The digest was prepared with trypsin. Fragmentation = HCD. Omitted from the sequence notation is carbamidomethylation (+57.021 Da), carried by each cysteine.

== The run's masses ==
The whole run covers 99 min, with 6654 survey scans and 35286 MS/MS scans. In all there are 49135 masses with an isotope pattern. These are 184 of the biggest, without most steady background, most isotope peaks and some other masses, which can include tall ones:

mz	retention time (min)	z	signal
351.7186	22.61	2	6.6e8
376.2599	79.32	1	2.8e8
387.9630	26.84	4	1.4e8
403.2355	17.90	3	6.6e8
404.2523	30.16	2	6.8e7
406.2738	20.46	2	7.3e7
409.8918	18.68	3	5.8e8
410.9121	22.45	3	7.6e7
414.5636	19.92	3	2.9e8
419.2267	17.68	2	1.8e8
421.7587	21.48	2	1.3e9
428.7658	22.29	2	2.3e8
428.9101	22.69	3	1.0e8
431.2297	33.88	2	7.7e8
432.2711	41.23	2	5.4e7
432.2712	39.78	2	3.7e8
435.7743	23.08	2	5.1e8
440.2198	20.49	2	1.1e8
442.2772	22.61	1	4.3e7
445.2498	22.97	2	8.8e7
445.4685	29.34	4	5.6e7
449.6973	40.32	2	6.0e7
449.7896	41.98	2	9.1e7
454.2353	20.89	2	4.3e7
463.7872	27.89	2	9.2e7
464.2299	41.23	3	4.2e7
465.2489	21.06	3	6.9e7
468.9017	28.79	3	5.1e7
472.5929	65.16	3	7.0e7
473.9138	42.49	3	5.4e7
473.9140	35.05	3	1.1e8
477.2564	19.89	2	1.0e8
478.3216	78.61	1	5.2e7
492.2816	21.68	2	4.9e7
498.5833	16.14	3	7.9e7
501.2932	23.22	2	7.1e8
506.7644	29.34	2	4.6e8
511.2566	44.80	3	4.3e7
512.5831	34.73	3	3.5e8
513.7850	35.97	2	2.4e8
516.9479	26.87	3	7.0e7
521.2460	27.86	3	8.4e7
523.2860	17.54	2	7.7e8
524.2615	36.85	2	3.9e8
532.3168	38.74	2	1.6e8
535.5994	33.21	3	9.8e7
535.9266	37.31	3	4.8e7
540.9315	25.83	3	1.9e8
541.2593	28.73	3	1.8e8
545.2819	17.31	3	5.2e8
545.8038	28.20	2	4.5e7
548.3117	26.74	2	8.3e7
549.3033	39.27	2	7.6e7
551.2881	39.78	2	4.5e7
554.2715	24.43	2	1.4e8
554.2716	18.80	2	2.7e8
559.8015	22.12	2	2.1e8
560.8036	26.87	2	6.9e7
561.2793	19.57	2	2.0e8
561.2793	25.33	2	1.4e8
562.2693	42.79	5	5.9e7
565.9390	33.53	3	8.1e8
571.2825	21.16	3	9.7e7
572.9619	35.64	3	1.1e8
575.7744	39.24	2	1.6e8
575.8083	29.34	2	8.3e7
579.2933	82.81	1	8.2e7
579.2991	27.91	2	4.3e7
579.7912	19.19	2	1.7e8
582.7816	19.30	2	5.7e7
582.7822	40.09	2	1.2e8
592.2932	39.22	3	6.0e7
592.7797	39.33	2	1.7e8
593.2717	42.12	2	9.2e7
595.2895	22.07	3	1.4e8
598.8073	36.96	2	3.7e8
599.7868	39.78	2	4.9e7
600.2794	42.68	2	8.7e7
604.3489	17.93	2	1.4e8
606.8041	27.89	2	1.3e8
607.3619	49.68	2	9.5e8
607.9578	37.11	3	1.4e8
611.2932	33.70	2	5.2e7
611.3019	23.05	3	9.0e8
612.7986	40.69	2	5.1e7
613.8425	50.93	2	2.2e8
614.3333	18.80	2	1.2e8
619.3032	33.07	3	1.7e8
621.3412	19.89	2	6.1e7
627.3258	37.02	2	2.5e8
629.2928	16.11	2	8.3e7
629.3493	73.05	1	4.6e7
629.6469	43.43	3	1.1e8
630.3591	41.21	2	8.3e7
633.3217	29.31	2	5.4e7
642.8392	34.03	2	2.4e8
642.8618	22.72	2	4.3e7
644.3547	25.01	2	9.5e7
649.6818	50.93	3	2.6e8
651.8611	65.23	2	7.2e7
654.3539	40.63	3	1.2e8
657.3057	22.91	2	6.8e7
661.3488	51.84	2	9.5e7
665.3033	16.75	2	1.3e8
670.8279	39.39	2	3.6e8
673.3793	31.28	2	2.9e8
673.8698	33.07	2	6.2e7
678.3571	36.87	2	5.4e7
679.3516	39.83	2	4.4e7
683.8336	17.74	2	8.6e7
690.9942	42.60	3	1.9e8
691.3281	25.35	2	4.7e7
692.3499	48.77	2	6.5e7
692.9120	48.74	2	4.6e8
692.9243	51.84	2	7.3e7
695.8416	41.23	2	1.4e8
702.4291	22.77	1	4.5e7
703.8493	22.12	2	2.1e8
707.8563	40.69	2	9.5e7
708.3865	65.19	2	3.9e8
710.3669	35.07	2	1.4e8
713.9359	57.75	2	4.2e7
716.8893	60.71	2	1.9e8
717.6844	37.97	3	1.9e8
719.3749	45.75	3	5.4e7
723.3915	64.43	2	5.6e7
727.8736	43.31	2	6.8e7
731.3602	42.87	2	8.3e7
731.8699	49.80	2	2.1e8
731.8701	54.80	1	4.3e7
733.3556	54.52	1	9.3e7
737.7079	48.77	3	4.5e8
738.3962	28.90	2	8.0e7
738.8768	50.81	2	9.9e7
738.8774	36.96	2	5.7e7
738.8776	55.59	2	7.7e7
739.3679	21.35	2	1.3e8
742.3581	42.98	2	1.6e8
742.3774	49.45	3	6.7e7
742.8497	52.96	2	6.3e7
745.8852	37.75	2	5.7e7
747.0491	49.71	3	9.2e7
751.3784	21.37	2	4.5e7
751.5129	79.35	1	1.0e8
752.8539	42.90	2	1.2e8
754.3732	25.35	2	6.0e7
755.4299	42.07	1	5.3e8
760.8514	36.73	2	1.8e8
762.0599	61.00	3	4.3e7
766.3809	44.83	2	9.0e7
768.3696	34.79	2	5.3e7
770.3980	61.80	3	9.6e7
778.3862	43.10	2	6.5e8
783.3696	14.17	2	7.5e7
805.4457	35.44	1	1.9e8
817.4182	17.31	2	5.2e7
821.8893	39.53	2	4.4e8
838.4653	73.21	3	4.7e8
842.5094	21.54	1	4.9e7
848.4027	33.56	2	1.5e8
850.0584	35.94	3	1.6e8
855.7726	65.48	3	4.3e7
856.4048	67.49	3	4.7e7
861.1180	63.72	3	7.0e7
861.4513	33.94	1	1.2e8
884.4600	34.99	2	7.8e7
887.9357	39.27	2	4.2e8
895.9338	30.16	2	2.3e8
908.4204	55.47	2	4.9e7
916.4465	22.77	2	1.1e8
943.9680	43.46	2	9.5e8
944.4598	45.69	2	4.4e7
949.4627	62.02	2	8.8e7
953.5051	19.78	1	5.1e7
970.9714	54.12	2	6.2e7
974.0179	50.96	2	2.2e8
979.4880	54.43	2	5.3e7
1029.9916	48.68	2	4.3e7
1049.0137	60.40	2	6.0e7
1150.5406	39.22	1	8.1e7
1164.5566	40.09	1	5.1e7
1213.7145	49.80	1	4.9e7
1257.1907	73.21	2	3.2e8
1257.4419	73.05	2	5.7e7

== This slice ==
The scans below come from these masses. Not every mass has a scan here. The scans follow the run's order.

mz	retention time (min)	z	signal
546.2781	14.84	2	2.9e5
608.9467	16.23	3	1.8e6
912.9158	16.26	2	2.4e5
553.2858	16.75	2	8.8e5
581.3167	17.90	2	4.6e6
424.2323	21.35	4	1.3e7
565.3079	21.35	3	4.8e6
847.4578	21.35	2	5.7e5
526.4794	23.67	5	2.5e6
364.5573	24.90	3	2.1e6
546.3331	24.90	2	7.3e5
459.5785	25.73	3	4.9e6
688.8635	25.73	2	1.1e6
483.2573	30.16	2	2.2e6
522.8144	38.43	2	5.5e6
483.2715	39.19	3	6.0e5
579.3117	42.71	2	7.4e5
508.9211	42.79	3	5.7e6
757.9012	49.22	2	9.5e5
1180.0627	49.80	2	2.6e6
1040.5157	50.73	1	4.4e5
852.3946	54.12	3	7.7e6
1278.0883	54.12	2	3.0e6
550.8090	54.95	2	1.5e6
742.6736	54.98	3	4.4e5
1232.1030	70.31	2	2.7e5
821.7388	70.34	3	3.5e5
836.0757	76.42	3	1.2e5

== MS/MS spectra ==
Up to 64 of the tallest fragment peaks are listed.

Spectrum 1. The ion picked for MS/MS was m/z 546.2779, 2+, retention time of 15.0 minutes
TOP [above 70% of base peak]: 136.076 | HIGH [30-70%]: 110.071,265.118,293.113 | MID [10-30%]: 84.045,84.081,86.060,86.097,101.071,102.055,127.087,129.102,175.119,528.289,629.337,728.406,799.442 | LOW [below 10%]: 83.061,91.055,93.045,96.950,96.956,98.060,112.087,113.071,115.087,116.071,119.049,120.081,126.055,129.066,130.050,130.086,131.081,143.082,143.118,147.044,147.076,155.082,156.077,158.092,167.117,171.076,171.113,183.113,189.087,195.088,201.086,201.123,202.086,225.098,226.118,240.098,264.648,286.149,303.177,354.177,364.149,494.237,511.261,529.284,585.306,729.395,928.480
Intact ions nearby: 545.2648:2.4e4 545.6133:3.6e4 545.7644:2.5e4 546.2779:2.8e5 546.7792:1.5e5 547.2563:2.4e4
Interpreted peaks: 175.119 [y1] | 303.177 [y2] | 528.289 [y4] | 264.648 [y4²⁺] | 629.337 [y5] | 728.406 [y6] | 799.442 [y7] | 928.480 [y8] | 293.113 [b2] | 364.149 [b3] | 158.092 [y1-NH3] | 286.149 [y2-NH3] | 511.261 [y4-NH3] | 265.118 [a2] | 143.118 [internal AV-CO] | 171.113 [internal AV] | 183.113 [internal VT-H2O] | 201.086 [internal EA] | 201.123 [internal VT] | 226.118 [internal PQ] | 354.177 [internal PQQ] | 84.045 [imm. E-H2O] | 101.071 [imm. Q] | 102.055 [imm. E] | 112.087 [imm. R-NH3] | 136.076 [imm. Y]
Putative peptide: YEAVTPQQR [very high]

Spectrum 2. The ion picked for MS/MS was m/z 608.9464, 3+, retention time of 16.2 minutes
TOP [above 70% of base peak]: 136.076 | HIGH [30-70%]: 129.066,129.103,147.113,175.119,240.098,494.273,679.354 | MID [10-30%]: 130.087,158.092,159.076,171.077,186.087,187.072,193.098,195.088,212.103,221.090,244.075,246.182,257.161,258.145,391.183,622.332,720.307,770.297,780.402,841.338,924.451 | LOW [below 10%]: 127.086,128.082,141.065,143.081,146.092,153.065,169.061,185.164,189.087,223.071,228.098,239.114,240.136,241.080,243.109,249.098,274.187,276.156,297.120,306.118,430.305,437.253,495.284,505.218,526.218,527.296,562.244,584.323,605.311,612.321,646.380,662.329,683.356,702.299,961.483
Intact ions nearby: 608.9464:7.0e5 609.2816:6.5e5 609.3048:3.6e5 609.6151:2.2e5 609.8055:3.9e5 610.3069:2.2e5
Interpreted peaks: 175.119 [y1] | 274.187 [y2] | 437.253 [y3] | 494.273 [y4] | 622.332 [y5] | 679.354 [y6] | 780.402 [y7] | 924.451 [y9] | 158.092 [y1-NH3] | 257.161 [y2-NH3] | 605.311 [y5-NH3] | 662.329 [y6-NH3] | 240.098 [b2-H2O] | 241.080 [b2-NH3] | 505.218 [b4-H2O] | 720.307 [b7-H2O] | 141.065 [internal GT-H2O] | 159.076 [internal GT] | 171.077 [internal ST-H2O] | 186.087 [internal GQ] | 189.087 [internal ST] | 195.088 [internal HG] | 243.109 [internal GQG] | 136.076 [imm. Y]
Putative peptide: EQQHGTGYGSTGQGYVR [very high]

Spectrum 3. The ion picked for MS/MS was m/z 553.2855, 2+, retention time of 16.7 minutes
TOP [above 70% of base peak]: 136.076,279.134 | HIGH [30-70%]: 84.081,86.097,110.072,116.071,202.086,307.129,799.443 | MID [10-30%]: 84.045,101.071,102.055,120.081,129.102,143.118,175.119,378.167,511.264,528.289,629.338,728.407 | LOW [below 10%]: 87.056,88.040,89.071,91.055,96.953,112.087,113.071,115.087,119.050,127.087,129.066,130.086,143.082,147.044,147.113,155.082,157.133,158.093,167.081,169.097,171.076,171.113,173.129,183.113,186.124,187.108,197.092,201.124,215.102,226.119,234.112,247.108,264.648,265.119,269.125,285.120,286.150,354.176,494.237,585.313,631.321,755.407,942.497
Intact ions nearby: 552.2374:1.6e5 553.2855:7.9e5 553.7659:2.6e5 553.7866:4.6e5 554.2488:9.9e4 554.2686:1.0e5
Against scan 1, the neutral mass is about 14.02 Da heavier. Recurring here: that scan's y1, y4, y4²⁺, y5, y6 and y7. Shifted by that mass: scan 1's b2 to 307.129, b3 to 378.167, y8 to 942.497.
Interpreted peaks: 175.119 [y1] | 528.289 [y4] | 264.648 [y4²⁺] | 629.338 [y5] | 728.407 [y6] | 799.443 [y7] | 942.497 [y8] | 307.129 [b2] | 378.167 [b3] | 158.093 [y1-NH3] | 286.150 [y2-NH3] | 511.264 [y4-NH3] | 279.134 [a2] | 143.118 [internal AV-CO] | 171.113 [internal AV] | 173.129 [internal VT-CO] | 183.113 [internal VT-H2O] | 187.108 [internal E(me)A-CO] | 197.092 [internal E(me)A-H2O] | 201.124 [internal VT] | 215.102 [internal E(me)A] | 226.119 [internal PQ] | 354.176 [internal PQQ] | 84.045 [imm. Q-NH3] | 101.071 [imm. Q] | 112.087 [imm. R-NH3] | 136.076 [imm. Y]
Putative peptide: YE(me)AVTPQQR [high]

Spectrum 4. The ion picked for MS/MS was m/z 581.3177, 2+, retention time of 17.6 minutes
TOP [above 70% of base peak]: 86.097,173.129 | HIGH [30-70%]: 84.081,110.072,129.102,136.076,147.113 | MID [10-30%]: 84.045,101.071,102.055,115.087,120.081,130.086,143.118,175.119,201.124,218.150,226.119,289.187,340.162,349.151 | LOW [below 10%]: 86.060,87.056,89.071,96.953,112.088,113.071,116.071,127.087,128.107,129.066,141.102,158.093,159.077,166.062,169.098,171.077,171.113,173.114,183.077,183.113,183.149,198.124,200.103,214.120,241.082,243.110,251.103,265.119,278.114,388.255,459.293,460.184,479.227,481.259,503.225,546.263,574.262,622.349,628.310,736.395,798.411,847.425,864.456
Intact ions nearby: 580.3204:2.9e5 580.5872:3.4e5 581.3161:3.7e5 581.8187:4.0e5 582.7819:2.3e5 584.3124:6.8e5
Interpreted peaks: 147.113 [y1] | 218.150 [y2] | 289.187 [y3] | 388.255 [y4] | 459.293 [y5] | 736.395 [y7] | 864.456 [y8] | 481.259 [y9²⁺] | 201.124 [b2] | 129.102 [y1-H2O] | 130.086 [y1-NH3] | 847.425 [y8-NH3] | 183.113 [b2-H2O] | 173.129 [a2] | 340.162 [internal PQN] | 349.151 [internal NYA] | 503.225 [internal PQNY] | 574.262 [internal PQNYA] | 84.045 [imm. Q-NH3] | 84.081 [imm. K-NH3] | 87.056 [imm. N] | 101.071 [imm. Q] | 136.076 [imm. Y]
Putative peptide: TVPQNYAVAAK [very high]

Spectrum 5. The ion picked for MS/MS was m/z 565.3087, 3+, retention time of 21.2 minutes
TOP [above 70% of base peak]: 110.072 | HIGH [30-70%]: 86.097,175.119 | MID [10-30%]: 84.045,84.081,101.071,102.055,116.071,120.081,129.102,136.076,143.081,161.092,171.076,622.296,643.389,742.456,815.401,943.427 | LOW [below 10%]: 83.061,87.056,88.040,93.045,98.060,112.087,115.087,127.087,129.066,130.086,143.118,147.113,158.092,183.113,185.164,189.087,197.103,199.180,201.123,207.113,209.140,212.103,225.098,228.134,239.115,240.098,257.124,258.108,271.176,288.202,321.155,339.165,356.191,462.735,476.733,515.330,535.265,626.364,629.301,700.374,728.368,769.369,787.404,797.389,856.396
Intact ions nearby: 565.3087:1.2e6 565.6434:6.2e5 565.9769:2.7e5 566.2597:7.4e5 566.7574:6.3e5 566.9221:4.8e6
Interpreted peaks: 175.119 [y1] | 288.202 [y2] | 515.330 [y4] | 643.389 [y5] | 742.456 [y6] | 629.301 [b6] | 728.368 [b7] | 815.401 [b8] | 476.733 [b9²⁺] | 158.092 [y1-NH3] | 271.176 [y2-NH3] | 626.364 [y5-NH3] | 797.389 [b8-H2O] | 700.374 [a7] | 787.404 [a8] | 115.087 [internal AA-CO] | 143.081 [internal AA] | 197.103 [internal SH-CO] | 225.098 [internal SH] | 228.134 [internal VQ] | 257.124 [internal QQ] | 356.191 [internal VQQ] | 84.045 [imm. Q-NH3] | 86.097 [imm. L/I] | 87.056 [imm. N] | 88.040 [imm. D] | 101.071 [imm. Q] | 110.072 [imm. H] | 112.087 [imm. R-NH3]
Putative peptide: TNDRAAVSHVQQVLR [very high]
Another precursor seems to contribute: STSSFSCLSR, charge 2, m/z 566.26; its peaks: 189.087 [b2] | 535.265 [y4] | 622.296 [y5] | 769.369 [y6] | 856.396 [y7] | 943.427 [y8]

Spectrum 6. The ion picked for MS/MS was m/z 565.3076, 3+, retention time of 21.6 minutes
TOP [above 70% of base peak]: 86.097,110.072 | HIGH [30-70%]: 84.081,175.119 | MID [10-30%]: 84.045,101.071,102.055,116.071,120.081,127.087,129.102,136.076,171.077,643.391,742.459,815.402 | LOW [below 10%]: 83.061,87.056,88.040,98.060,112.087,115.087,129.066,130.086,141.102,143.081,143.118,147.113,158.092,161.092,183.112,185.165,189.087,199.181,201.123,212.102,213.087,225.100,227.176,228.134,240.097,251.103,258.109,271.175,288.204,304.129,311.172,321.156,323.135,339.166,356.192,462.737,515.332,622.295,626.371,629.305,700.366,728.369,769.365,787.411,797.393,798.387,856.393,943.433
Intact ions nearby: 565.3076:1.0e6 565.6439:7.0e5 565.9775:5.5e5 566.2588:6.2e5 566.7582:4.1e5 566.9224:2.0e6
Same precursor as scan 5 and at about the same time. The peaks in common include scan 5's b6, b7, b8, y1, y2, y4, y5 and y6.
Interpreted peaks: 175.119 [y1] | 288.204 [y2] | 515.332 [y4] | 643.391 [y5] | 742.459 [y6] | 629.305 [b6] | 728.369 [b7] | 815.402 [b8] | 158.092 [y1-NH3] | 271.175 [y2-NH3] | 797.393 [b8-H2O] | 787.411 [a8] | 115.087 [internal AA-CO] | 143.081 [internal AA] | 225.100 [internal SH] | 228.134 [internal VQ] | 356.192 [internal VQQ] | 84.045 [imm. Q-NH3] | 86.097 [imm. L/I] | 87.056 [imm. N] | 88.040 [imm. D] | 101.071 [imm. Q] | 110.072 [imm. H] | 112.087 [imm. R-NH3]
Putative peptide: TNDRAAVSHVQQVLR [very high]

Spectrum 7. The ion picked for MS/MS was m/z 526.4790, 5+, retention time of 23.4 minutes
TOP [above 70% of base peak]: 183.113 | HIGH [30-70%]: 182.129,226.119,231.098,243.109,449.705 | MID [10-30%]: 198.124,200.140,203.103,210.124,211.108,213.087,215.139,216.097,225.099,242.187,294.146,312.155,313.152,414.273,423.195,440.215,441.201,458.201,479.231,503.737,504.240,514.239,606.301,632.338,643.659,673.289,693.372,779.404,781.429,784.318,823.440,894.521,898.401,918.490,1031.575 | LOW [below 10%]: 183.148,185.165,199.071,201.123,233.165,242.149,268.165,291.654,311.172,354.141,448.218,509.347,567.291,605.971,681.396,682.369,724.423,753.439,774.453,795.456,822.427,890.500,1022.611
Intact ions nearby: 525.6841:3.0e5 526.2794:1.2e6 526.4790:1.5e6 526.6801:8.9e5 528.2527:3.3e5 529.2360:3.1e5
Interpreted peaks: 243.109 [y2] | 458.201 [y4] | 673.289 [y6] | 898.401 [y8] | 449.705 [y8²⁺] | 779.404 [y14²⁺] | 605.971 [y17³⁺] | 643.659 [y18³⁺] | 225.099 [y2-H2O] | 354.141 [y3-NH3] | 784.318 [y7-NH3] | 210.124 [b2-H2O] | 211.108 [b2-NH3] | 311.172 [b3-H2O] | 312.155 [b3-NH3] | 440.215 [b4-H2O] | 441.201 [b4-NH3] | 681.396 [b6-H2O] | 682.369 [b6-NH3] | 795.456 [b7-NH3] | 200.140 [a2] | 268.165 [internal GPL] | 313.152 [internal PQS] | 606.301 [y17³⁺ isotope]
Putative peptide: QVTELKLSGNRGPLVHPQSQSQSH picked at isotope +1 [high]

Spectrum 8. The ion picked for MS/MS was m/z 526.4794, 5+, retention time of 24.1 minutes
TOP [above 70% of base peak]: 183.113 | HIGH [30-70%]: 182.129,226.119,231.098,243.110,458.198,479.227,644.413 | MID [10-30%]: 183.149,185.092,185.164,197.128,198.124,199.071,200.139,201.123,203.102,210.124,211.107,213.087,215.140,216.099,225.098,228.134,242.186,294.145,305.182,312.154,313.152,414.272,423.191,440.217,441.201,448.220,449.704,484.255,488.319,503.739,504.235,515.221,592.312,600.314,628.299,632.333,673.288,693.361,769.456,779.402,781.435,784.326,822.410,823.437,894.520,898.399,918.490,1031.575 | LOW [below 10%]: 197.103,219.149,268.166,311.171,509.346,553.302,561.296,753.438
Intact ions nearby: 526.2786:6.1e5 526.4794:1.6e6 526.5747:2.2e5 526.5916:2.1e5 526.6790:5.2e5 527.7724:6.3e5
Interpreted peaks: 243.110 [y2] | 458.198 [y4] | 673.288 [y6] | 898.399 [y8] | 449.704 [y8²⁺] | 779.402 [y14²⁺] | 228.134 [b2] | 225.098 [y2-H2O] | 784.326 [y7-NH3] | 210.124 [b2-H2O] | 211.107 [b2-NH3] | 311.171 [b3-H2O] | 312.154 [b3-NH3] | 440.217 [b4-H2O] | 441.201 [b4-NH3] | 553.302 [b5-H2O] | 200.139 [a2] | 268.166 [internal GPL] | 313.152 [internal PQS]
Putative peptide: QVTELKLSGNRGPLVHPQSQSQSH picked at isotope +1 [high]

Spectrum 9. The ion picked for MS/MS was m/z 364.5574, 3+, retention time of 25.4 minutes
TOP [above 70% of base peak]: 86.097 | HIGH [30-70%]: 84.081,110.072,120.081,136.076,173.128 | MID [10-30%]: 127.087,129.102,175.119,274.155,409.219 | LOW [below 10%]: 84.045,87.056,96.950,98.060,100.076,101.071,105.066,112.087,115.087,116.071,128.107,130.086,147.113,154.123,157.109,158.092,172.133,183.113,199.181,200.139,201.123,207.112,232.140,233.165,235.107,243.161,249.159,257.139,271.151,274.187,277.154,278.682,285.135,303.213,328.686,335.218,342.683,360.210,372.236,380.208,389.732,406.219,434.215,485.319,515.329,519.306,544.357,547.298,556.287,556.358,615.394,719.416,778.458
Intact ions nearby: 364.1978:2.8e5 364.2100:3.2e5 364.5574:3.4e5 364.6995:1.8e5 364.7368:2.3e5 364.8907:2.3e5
Interpreted peaks: 147.113 [y1] | 372.236 [b3] | 485.319 [b4] | 243.161 [b4²⁺] | 556.358 [b5] | 278.682 [b5²⁺] | 129.102 [y1-H2O] | 130.086 [y1-NH3] | 277.154 [y2-NH3] | 84.045 [imm. E-H2O] | 84.081 [imm. K-NH3] | 86.097 [imm. L/I] | 112.087 [imm. R-NH3] | 120.081 [imm. F]
Putative peptide: KRSIAEIFK [high]

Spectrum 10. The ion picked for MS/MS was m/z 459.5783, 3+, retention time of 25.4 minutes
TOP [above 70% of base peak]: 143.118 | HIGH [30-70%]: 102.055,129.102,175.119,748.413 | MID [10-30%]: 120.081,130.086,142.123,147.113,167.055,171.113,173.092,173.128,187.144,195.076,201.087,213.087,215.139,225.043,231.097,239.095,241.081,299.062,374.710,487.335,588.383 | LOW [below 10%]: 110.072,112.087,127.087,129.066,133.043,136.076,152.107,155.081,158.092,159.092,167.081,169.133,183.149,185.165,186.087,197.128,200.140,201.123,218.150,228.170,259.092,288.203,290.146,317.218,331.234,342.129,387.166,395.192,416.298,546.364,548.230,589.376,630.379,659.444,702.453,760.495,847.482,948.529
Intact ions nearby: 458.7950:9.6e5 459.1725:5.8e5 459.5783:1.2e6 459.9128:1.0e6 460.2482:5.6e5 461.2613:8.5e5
Interpreted peaks: 175.119 [y1] | 288.203 [y2] | 416.298 [y3] | 487.335 [y4] | 588.383 [y5] | 748.413 [y6] | 374.710 [y6²⁺] | 847.482 [y7] | 948.529 [y8] | 171.113 [b2] | 158.092 [y1-NH3] | 200.140 [y3-NH3²⁺] | 143.118 [a2] | 102.055 [imm. E] | 112.087 [imm. R-NH3] | 133.043 [imm. C(cam)]
Putative peptide: GLEETVCTAKLR [very high]

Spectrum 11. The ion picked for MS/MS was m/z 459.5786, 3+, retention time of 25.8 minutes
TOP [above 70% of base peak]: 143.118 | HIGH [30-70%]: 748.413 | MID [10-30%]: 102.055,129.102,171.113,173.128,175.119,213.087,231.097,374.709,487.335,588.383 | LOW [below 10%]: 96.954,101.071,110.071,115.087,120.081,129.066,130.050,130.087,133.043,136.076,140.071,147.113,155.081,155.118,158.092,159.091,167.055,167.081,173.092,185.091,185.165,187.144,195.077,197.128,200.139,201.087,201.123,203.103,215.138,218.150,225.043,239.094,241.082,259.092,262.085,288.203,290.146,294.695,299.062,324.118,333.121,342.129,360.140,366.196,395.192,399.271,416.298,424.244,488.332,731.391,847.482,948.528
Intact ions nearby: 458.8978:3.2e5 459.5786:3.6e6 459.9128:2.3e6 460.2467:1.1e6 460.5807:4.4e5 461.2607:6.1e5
The same precursor as scan 10 and at about the same time. Shared peaks include that scan's y2, y3, y4, y5, y6, y6²⁺, y7 and y8.
Interpreted peaks: 175.119 [y1] | 288.203 [y2] | 416.298 [y3] | 487.335 [y4] | 588.383 [y5] | 294.695 [y5²⁺] | 748.413 [y6] | 374.709 [y6²⁺] | 847.482 [y7] | 424.244 [y7²⁺] | 948.528 [y8] | 171.113 [b2] | 158.092 [y1-NH3] | 399.271 [y3-NH3] | 200.139 [y3-NH3²⁺] | 731.391 [y6-NH3] | 366.196 [y6-NH3²⁺] | 143.118 [a2] | 155.081 [internal TA-H2O] | 173.092 [internal TA] | 173.128 [internal TV-CO] | 201.123 [internal TV] | 203.103 [internal ET-CO] | 213.087 [internal ET-H2O] | 231.097 [internal ET] | 241.082 [internal EE-H2O] | 259.092 [internal EE] | 262.085 [internal CT] | 333.121 [internal CTA] | 342.129 [internal EET-H2O] | 360.140 [internal EET] | 102.055 [imm. E] | 133.043 [imm. C(cam)]
Putative peptide: GLEETVCTAKLR [very high]

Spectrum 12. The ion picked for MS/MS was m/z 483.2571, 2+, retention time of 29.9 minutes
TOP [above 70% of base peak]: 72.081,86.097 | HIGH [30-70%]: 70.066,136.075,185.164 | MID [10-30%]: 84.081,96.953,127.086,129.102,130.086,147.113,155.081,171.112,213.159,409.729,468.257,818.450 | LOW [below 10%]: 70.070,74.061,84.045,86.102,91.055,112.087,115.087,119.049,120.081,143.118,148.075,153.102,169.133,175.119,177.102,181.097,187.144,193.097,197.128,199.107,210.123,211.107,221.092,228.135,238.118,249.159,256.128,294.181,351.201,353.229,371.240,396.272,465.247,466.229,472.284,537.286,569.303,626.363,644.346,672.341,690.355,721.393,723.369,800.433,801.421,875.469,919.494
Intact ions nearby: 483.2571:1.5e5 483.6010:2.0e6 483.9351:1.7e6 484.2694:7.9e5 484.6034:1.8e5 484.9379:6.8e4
Interpreted peaks: 147.113 [y1] | 294.181 [y2] | 351.201 [y3] | 466.229 [y4] | 723.369 [y6] | 129.102 [y1-H2O] | 130.086 [y1-NH3] | 84.045 [imm. E-H2O] | 84.081 [imm. K-NH3] | 120.081 [imm. F]
Putative peptide: KNEKDGFK [high]

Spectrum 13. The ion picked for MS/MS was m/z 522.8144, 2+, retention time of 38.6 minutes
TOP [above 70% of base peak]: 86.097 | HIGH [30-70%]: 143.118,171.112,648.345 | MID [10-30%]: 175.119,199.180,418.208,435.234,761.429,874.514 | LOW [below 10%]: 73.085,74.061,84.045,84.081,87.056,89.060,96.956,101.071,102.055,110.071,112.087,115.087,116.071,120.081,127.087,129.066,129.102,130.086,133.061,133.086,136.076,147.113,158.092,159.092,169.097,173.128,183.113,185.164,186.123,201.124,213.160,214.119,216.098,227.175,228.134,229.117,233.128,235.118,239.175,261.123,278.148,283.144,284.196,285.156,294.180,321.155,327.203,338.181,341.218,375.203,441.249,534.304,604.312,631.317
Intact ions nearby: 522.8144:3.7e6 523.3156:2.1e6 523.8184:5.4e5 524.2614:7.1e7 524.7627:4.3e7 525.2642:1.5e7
Interpreted peaks: 175.119 [y1] | 338.181 [y2] | 435.234 [y3] | 534.304 [y4] | 648.345 [y5] | 761.429 [y6] | 874.514 [y7] | 171.112 [b2] | 284.196 [b3] | 158.092 [y1-NH3] | 321.155 [y2-NH3] | 418.208 [y3-NH3] | 631.317 [y5-NH3] | 143.118 [a2] | 185.164 [internal VL-CO] | 186.123 [internal NV-CO] | 199.180 [internal LI-CO] | 213.160 [internal VL] | 214.119 [internal NV] | 227.175 [internal LI] | 228.134 [internal IN] | 233.128 [internal PY-CO] | 261.123 [internal PY] | 327.203 [internal INV] | 341.218 [internal LIN] | 86.097 [imm. L/I] | 87.056 [imm. N] | 112.087 [imm. R-NH3] | 136.076 [imm. Y]
Putative peptide: AVLINVPYR [very high]

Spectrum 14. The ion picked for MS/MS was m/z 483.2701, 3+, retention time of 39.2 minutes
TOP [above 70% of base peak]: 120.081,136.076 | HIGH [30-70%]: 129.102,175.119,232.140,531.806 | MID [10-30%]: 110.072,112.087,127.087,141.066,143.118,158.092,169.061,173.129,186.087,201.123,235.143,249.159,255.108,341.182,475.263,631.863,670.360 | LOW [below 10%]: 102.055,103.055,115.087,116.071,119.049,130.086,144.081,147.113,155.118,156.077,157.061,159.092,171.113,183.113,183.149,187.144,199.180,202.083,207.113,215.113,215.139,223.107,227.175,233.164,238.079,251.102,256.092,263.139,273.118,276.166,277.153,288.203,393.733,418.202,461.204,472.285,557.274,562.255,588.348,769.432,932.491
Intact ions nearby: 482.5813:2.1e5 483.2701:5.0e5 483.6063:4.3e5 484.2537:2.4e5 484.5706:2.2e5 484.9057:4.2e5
Interpreted peaks: 175.119 [y1] | 232.140 [y2] | 418.202 [y4] | 393.733 [y7²⁺] | 475.263 [y8²⁺] | 531.806 [y9²⁺] | 588.348 [y10²⁺] | 631.863 [y11²⁺] | 186.087 [b2] | 273.118 [b3] | 215.113 [y2-NH3] | 557.274 [y5-NH3] | 670.360 [y6-NH3] | 769.432 [y7-NH3] | 932.491 [y8-NH3] | 169.061 [b2-NH3] | 255.108 [b3-H2O] | 256.092 [b3-NH3] | 158.092 [a2] | 102.055 [imm. E] | 112.087 [imm. R-NH3] | 136.076 [imm. Y]
Putative peptide: ANSLLYVIRGEGR [very high]

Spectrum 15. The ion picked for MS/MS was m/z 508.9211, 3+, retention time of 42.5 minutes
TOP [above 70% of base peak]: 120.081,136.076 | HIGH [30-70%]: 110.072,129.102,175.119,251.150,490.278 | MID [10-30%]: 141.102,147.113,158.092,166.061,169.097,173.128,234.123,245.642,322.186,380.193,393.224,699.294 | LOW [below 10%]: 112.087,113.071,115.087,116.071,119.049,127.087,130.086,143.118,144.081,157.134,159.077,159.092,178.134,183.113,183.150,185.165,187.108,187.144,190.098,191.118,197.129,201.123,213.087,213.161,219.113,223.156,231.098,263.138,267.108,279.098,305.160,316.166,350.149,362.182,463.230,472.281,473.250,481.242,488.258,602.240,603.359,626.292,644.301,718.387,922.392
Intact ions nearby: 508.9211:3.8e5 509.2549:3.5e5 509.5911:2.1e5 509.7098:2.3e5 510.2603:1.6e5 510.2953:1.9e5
Interpreted peaks: 175.119 [y1] | 322.186 [y2] | 393.224 [y3] | 490.278 [y4] | 245.642 [y4²⁺] | 603.359 [y5] | 718.387 [y6] | 251.150 [b2] | 380.193 [b3] | 481.242 [b4] | 644.301 [b5] | 922.392 [b7] | 158.092 [y1-NH3] | 305.160 [y2-NH3] | 473.250 [y4-NH3] | 362.182 [b3-H2O] | 463.230 [b4-H2O] | 626.292 [b5-H2O] | 223.156 [a2] | 141.102 [internal PA-CO] | 169.097 [internal PA] | 191.118 [internal AF-CO] | 213.087 [internal ET-H2O] | 219.113 [internal AF] | 231.098 [internal ET] | 267.108 [internal HE] | 279.098 [internal YD] | 316.166 [internal PAF] | 110.072 [imm. H] | 112.087 [imm. R-NH3] | 120.081 [imm. F] | 136.076 [imm. Y]
Putative peptide: LHETYYDIPAFR [very high]

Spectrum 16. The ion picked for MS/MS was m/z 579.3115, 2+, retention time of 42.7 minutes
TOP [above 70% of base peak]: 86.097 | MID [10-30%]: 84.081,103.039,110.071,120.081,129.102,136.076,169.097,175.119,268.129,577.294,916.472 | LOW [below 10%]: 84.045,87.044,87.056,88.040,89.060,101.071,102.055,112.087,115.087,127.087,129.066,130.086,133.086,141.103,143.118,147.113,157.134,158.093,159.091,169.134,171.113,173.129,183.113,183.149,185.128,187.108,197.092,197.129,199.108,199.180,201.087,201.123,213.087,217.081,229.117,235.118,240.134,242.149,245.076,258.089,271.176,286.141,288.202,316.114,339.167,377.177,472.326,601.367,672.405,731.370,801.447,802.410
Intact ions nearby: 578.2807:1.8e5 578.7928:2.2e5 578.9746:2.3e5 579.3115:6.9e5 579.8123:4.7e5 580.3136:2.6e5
Interpreted peaks: 175.119 [y1] | 288.202 [y2] | 472.326 [y4] | 601.367 [y5] | 672.405 [y6] | 801.447 [y7] | 916.472 [y8] | 129.066 [b2] | 242.149 [b3] | 158.093 [y1-NH3] | 271.176 [y2-NH3] | 339.167 [b4-H2O] | 101.071 [a2] | 286.141 [internal GID] | 316.114 [internal DEA] | 84.045 [imm. E-H2O] | 86.097 [imm. L/I] | 88.040 [imm. D] | 102.055 [imm. E] | 112.087 [imm. R-NH3]
Putative peptide: AGIDEAEALIR [very high]

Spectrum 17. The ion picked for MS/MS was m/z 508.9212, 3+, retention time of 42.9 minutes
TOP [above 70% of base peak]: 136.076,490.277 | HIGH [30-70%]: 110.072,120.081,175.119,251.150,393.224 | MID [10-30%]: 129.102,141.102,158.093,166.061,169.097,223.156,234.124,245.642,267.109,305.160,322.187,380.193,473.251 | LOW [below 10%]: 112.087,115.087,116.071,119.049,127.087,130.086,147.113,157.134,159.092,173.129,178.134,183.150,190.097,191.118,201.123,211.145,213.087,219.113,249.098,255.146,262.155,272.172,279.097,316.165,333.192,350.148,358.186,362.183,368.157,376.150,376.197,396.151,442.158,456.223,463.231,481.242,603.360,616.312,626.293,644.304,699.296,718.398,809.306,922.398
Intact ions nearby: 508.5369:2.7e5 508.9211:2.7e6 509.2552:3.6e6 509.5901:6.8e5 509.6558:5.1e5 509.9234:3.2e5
The same precursor as scan 15 and at about the same time. The peaks in common include that scan's b5, b7, y1, y2, y3, y4, y4²⁺ and y5.
Interpreted peaks: 175.119 [y1] | 322.187 [y2] | 393.224 [y3] | 490.277 [y4] | 245.642 [y4²⁺] | 603.360 [y5] | 251.150 [b2] | 380.193 [b3] | 481.242 [b4] | 644.304 [b5] | 922.398 [b7] | 158.093 [y1-NH3] | 305.160 [y2-NH3] | 376.197 [y3-NH3] | 473.251 [y4-NH3] | 362.183 [b3-H2O] | 463.231 [b4-H2O] | 626.293 [b5-H2O] | 223.156 [a2] | 616.312 [a5] | 141.102 [internal PA-CO] | 169.097 [internal PA] | 183.150 [internal IP-CO] | 191.118 [internal AF-CO] | 211.145 [internal IP] | 219.113 [internal AF] | 249.098 [internal HE-H2O] | 267.109 [internal HE] | 279.097 [internal YD] | 316.165 [internal PAF] | 350.148 [internal HET-H2O] | 368.157 [internal HET] | 442.158 [internal YYD] | 110.072 [imm. H] | 112.087 [imm. R-NH3] | 120.081 [imm. F] | 136.076 [imm. Y]
Putative peptide: LHETYYDIPAFR [very high]

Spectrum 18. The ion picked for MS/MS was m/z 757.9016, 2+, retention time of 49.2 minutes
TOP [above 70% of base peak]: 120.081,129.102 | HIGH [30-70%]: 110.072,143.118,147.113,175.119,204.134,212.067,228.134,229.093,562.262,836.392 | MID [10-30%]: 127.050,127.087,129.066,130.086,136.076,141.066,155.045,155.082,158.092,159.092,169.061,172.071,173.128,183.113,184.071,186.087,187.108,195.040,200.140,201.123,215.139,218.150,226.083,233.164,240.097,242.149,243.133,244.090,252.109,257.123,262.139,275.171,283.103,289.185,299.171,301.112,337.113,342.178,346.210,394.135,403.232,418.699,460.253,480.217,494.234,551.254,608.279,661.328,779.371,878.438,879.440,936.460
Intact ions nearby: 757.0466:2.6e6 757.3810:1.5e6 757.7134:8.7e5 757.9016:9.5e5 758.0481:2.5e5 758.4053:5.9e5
Interpreted peaks: 147.113 [y1] | 262.139 [y2] | 562.262 [y5] | 661.328 [y6] | 229.093 [b2] | 342.178 [b3] | 129.102 [y1-H2O] | 130.086 [y1-NH3] | 212.067 [b2-NH3] | 159.092 [imm. W]
Putative peptide: NNLQTGLIVGGWDK [high]

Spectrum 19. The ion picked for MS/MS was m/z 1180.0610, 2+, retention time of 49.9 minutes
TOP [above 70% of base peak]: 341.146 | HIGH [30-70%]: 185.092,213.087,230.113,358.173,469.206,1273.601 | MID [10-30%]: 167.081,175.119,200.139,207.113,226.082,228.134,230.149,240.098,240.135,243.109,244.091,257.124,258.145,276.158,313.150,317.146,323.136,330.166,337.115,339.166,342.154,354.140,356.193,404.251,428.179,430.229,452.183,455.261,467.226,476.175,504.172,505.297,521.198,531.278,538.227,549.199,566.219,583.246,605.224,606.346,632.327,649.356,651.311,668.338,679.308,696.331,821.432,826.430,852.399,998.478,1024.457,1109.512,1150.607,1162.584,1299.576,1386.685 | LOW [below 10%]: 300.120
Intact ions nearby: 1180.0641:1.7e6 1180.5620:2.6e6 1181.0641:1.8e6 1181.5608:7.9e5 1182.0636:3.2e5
Interpreted peaks: none made
Putative peptide: not identified

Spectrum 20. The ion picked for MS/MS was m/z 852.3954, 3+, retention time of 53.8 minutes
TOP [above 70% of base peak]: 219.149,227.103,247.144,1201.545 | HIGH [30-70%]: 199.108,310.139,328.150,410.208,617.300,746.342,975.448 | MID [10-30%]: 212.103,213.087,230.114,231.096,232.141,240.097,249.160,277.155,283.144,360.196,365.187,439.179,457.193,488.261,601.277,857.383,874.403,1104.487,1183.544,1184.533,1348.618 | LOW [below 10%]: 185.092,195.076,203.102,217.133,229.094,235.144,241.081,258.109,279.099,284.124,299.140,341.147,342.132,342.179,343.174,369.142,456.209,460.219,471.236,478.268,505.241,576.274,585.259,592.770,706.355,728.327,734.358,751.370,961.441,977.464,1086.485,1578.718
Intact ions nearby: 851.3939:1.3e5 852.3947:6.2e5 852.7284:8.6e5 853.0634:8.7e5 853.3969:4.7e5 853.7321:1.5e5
Interpreted peaks: 232.141 [y2] | 360.196 [y3] | 488.261 [y4] | 617.300 [y5] | 746.342 [y6] | 874.403 [y7] | 975.448 [y8] | 1104.487 [y9] | 1201.545 [y10] | 601.277 [y10²⁺] | 1348.618 [y11] | 1578.718 [y13] | 247.144 [b2] | 410.208 [b3] | 751.370 [b7] | 977.464 [b9] | 343.174 [y3-NH3] | 471.236 [y4-NH3] | 728.327 [y6-H2O] | 857.383 [y7-NH3] | 1086.485 [y9-H2O] | 1183.544 [y10-H2O] | 1184.533 [y10-NH3] | 592.770 [y10-NH3²⁺] | 734.358 [b7-NH3] | 219.149 [a2] | 199.108 [internal PE-CO] | 203.102 [internal ET-CO] | 212.103 [internal NP] | 213.087 [internal ET-H2O] | 227.103 [internal PE] | 229.094 [internal GGN] | 230.114 [internal TQ] | 231.096 [internal ET] | 240.097 [internal QE-H2O] | 249.160 [internal YL-CO] | 258.109 [internal QE] | 277.155 [internal YL] | 310.139 [internal PET-H2O] | 328.150 [internal PET] | 341.147 [internal NPE] | 342.179 [internal LGGN] | 456.209 [internal PETQ] | 457.193 [internal PETE]
Putative peptide: VFYLGGNPETEFPETQEEQQGR [very high]

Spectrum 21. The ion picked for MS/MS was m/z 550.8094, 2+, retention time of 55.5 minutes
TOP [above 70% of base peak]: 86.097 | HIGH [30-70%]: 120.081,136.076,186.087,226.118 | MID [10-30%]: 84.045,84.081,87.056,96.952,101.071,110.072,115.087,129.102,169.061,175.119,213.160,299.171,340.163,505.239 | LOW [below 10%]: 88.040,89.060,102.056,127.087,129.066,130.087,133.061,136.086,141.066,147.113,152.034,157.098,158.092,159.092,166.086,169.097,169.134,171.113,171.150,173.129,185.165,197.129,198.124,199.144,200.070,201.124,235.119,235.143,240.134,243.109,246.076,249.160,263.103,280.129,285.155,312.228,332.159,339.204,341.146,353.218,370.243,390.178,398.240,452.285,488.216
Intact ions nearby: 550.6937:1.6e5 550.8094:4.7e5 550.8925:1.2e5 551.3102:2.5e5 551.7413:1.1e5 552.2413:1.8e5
Interpreted peaks: 166.086 [y1] | 280.129 [y2] | 505.239 [y4] | 186.087 [b2] | 299.171 [b3] | 398.240 [b4] | 263.103 [y2-NH3] | 390.178 [y3-H2O] | 488.216 [y4-NH3] | 169.061 [b2-NH3] | 158.092 [a2] | 370.243 [a4] | 169.134 [internal VP-CO] | 171.150 [internal VV-CO] | 185.165 [internal LV-CO] | 197.129 [internal VP] | 198.124 [internal PQ-CO] | 199.144 [internal VV] | 213.160 [internal LV] | 226.118 [internal PQ] | 243.109 [internal QN] | 312.228 [internal LVV] | 340.163 [internal PQN] | 84.045 [imm. Q-NH3] | 86.097 [imm. L/I] | 87.056 [imm. N] | 101.071 [imm. Q] | 120.081 [imm. F]
Putative peptide: GQLVVVPQNF [very high]

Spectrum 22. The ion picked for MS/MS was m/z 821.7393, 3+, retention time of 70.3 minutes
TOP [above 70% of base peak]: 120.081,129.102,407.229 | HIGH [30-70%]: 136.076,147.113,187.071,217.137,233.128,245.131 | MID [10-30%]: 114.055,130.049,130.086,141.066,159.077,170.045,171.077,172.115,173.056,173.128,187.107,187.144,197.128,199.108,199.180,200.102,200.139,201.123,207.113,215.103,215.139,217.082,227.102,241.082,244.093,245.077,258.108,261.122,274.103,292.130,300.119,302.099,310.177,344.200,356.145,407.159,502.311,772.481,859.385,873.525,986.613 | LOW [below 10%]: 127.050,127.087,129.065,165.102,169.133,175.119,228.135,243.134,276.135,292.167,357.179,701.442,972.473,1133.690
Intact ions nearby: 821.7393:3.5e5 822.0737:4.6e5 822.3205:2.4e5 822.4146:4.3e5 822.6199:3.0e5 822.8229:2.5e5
Interpreted peaks: 147.113 [y1] | 310.177 [y2] | 407.229 [y3] | 859.385 [y7] | 972.473 [y8] | 245.131 [b2] | 344.200 [b3] | 129.102 [y1-H2O] | 130.086 [y1-NH3] | 292.167 [y2-H2O] | 217.137 [a2] | 274.103 [internal TGD] | 302.099 [internal GDE] | 357.179 [internal QDL] | 407.159 [internal YQD] | 136.076 [imm. Y]
Putative peptide: MLVYQDLLTGDELLSDSYPYK [high]

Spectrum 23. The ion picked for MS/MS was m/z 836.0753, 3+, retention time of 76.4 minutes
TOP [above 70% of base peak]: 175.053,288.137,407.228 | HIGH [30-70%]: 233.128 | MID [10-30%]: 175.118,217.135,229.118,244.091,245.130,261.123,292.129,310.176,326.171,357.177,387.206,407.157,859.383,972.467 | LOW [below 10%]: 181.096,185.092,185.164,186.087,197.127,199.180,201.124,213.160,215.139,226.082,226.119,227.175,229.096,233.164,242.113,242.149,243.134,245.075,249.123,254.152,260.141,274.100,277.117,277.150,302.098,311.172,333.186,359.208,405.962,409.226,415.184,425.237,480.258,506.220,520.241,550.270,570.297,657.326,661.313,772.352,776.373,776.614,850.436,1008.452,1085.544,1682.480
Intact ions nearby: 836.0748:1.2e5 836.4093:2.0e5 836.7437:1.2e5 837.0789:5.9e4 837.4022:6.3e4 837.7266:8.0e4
Relative to scan 22, this peptide measures about 43.01 Da heavier. The peaks in common include scan 22's y2, y3, y7 and y8. Moved by the same mass: that scan's b2 to 288.137, b3 to 387.206.
Interpreted peaks: 310.176 [y2] | 407.228 [y3] | 570.297 [y4] | 657.326 [y5] | 772.352 [y6] | 859.383 [y7] | 972.467 [y8] | 1085.544 [y9] | 175.053 [b1] | 288.137 [b2] | 387.206 [b3] | 550.270 [b4] | 260.141 [a2] | 359.208 [a3] | 185.164 [internal LV-CO] | 197.127 [internal LT-H2O] | 199.180 [internal LL-CO] | 201.124 [internal LS] | 213.160 [internal LV] | 215.139 [internal LT] | 227.175 [internal LL] | 229.118 [internal DL] | 233.128 [internal YP-CO] | 243.134 [internal EL] | 244.091 [internal QD] | 245.075 [internal DE] | 261.123 [internal YP] | 292.129 [internal YQ] | 302.098 [internal GDE] | 357.177 [internal QDL] | 407.157 [internal YQD] | 415.184 [internal GDEL] | 520.241 [internal YQDL]
Putative peptide: (carb)-MLVYQDLLTGDELLSDSYPYK [high]

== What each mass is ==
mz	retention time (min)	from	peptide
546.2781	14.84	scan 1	YEAVTPQQR
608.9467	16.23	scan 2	EQQHGTGYGSTGQGYVR
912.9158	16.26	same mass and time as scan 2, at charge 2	EQQHGTGYGSTGQGYVR
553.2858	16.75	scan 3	YE(me)AVTPQQR
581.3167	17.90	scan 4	TVPQNYAVAAK
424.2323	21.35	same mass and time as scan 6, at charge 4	TNDRAAVSHVQQVLR
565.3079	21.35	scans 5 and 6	TNDRAAVSHVQQVLR
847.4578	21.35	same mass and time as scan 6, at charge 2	TNDRAAVSHVQQVLR
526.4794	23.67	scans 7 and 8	QVTELKLSGNRGPLVHPQSQSQSH picked at isotope +1
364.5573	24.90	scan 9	KRSIAEIFK
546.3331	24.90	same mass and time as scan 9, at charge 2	KRSIAEIFK
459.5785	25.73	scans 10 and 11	GLEETVCTAKLR
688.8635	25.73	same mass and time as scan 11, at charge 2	GLEETVCTAKLR
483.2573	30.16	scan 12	KNEKDGFK
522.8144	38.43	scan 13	AVLINVPYR
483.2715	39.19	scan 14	ANSLLYVIRGEGR
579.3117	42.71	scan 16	AGIDEAEALIR
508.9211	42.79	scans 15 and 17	LHETYYDIPAFR
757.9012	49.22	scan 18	NNLQTGLIVGGWDK
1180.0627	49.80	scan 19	unassigned
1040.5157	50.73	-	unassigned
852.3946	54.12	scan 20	VFYLGGNPETEFPETQEEQQGR
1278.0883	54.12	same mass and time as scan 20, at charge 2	VFYLGGNPETEFPETQEEQQGR
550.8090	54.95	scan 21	GQLVVVPQNF
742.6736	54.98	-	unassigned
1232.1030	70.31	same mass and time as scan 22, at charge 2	MLVYQDLLTGDELLSDSYPYK
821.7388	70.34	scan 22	MLVYQDLLTGDELLSDSYPYK
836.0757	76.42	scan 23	(carb)-MLVYQDLLTGDELLSDSYPYK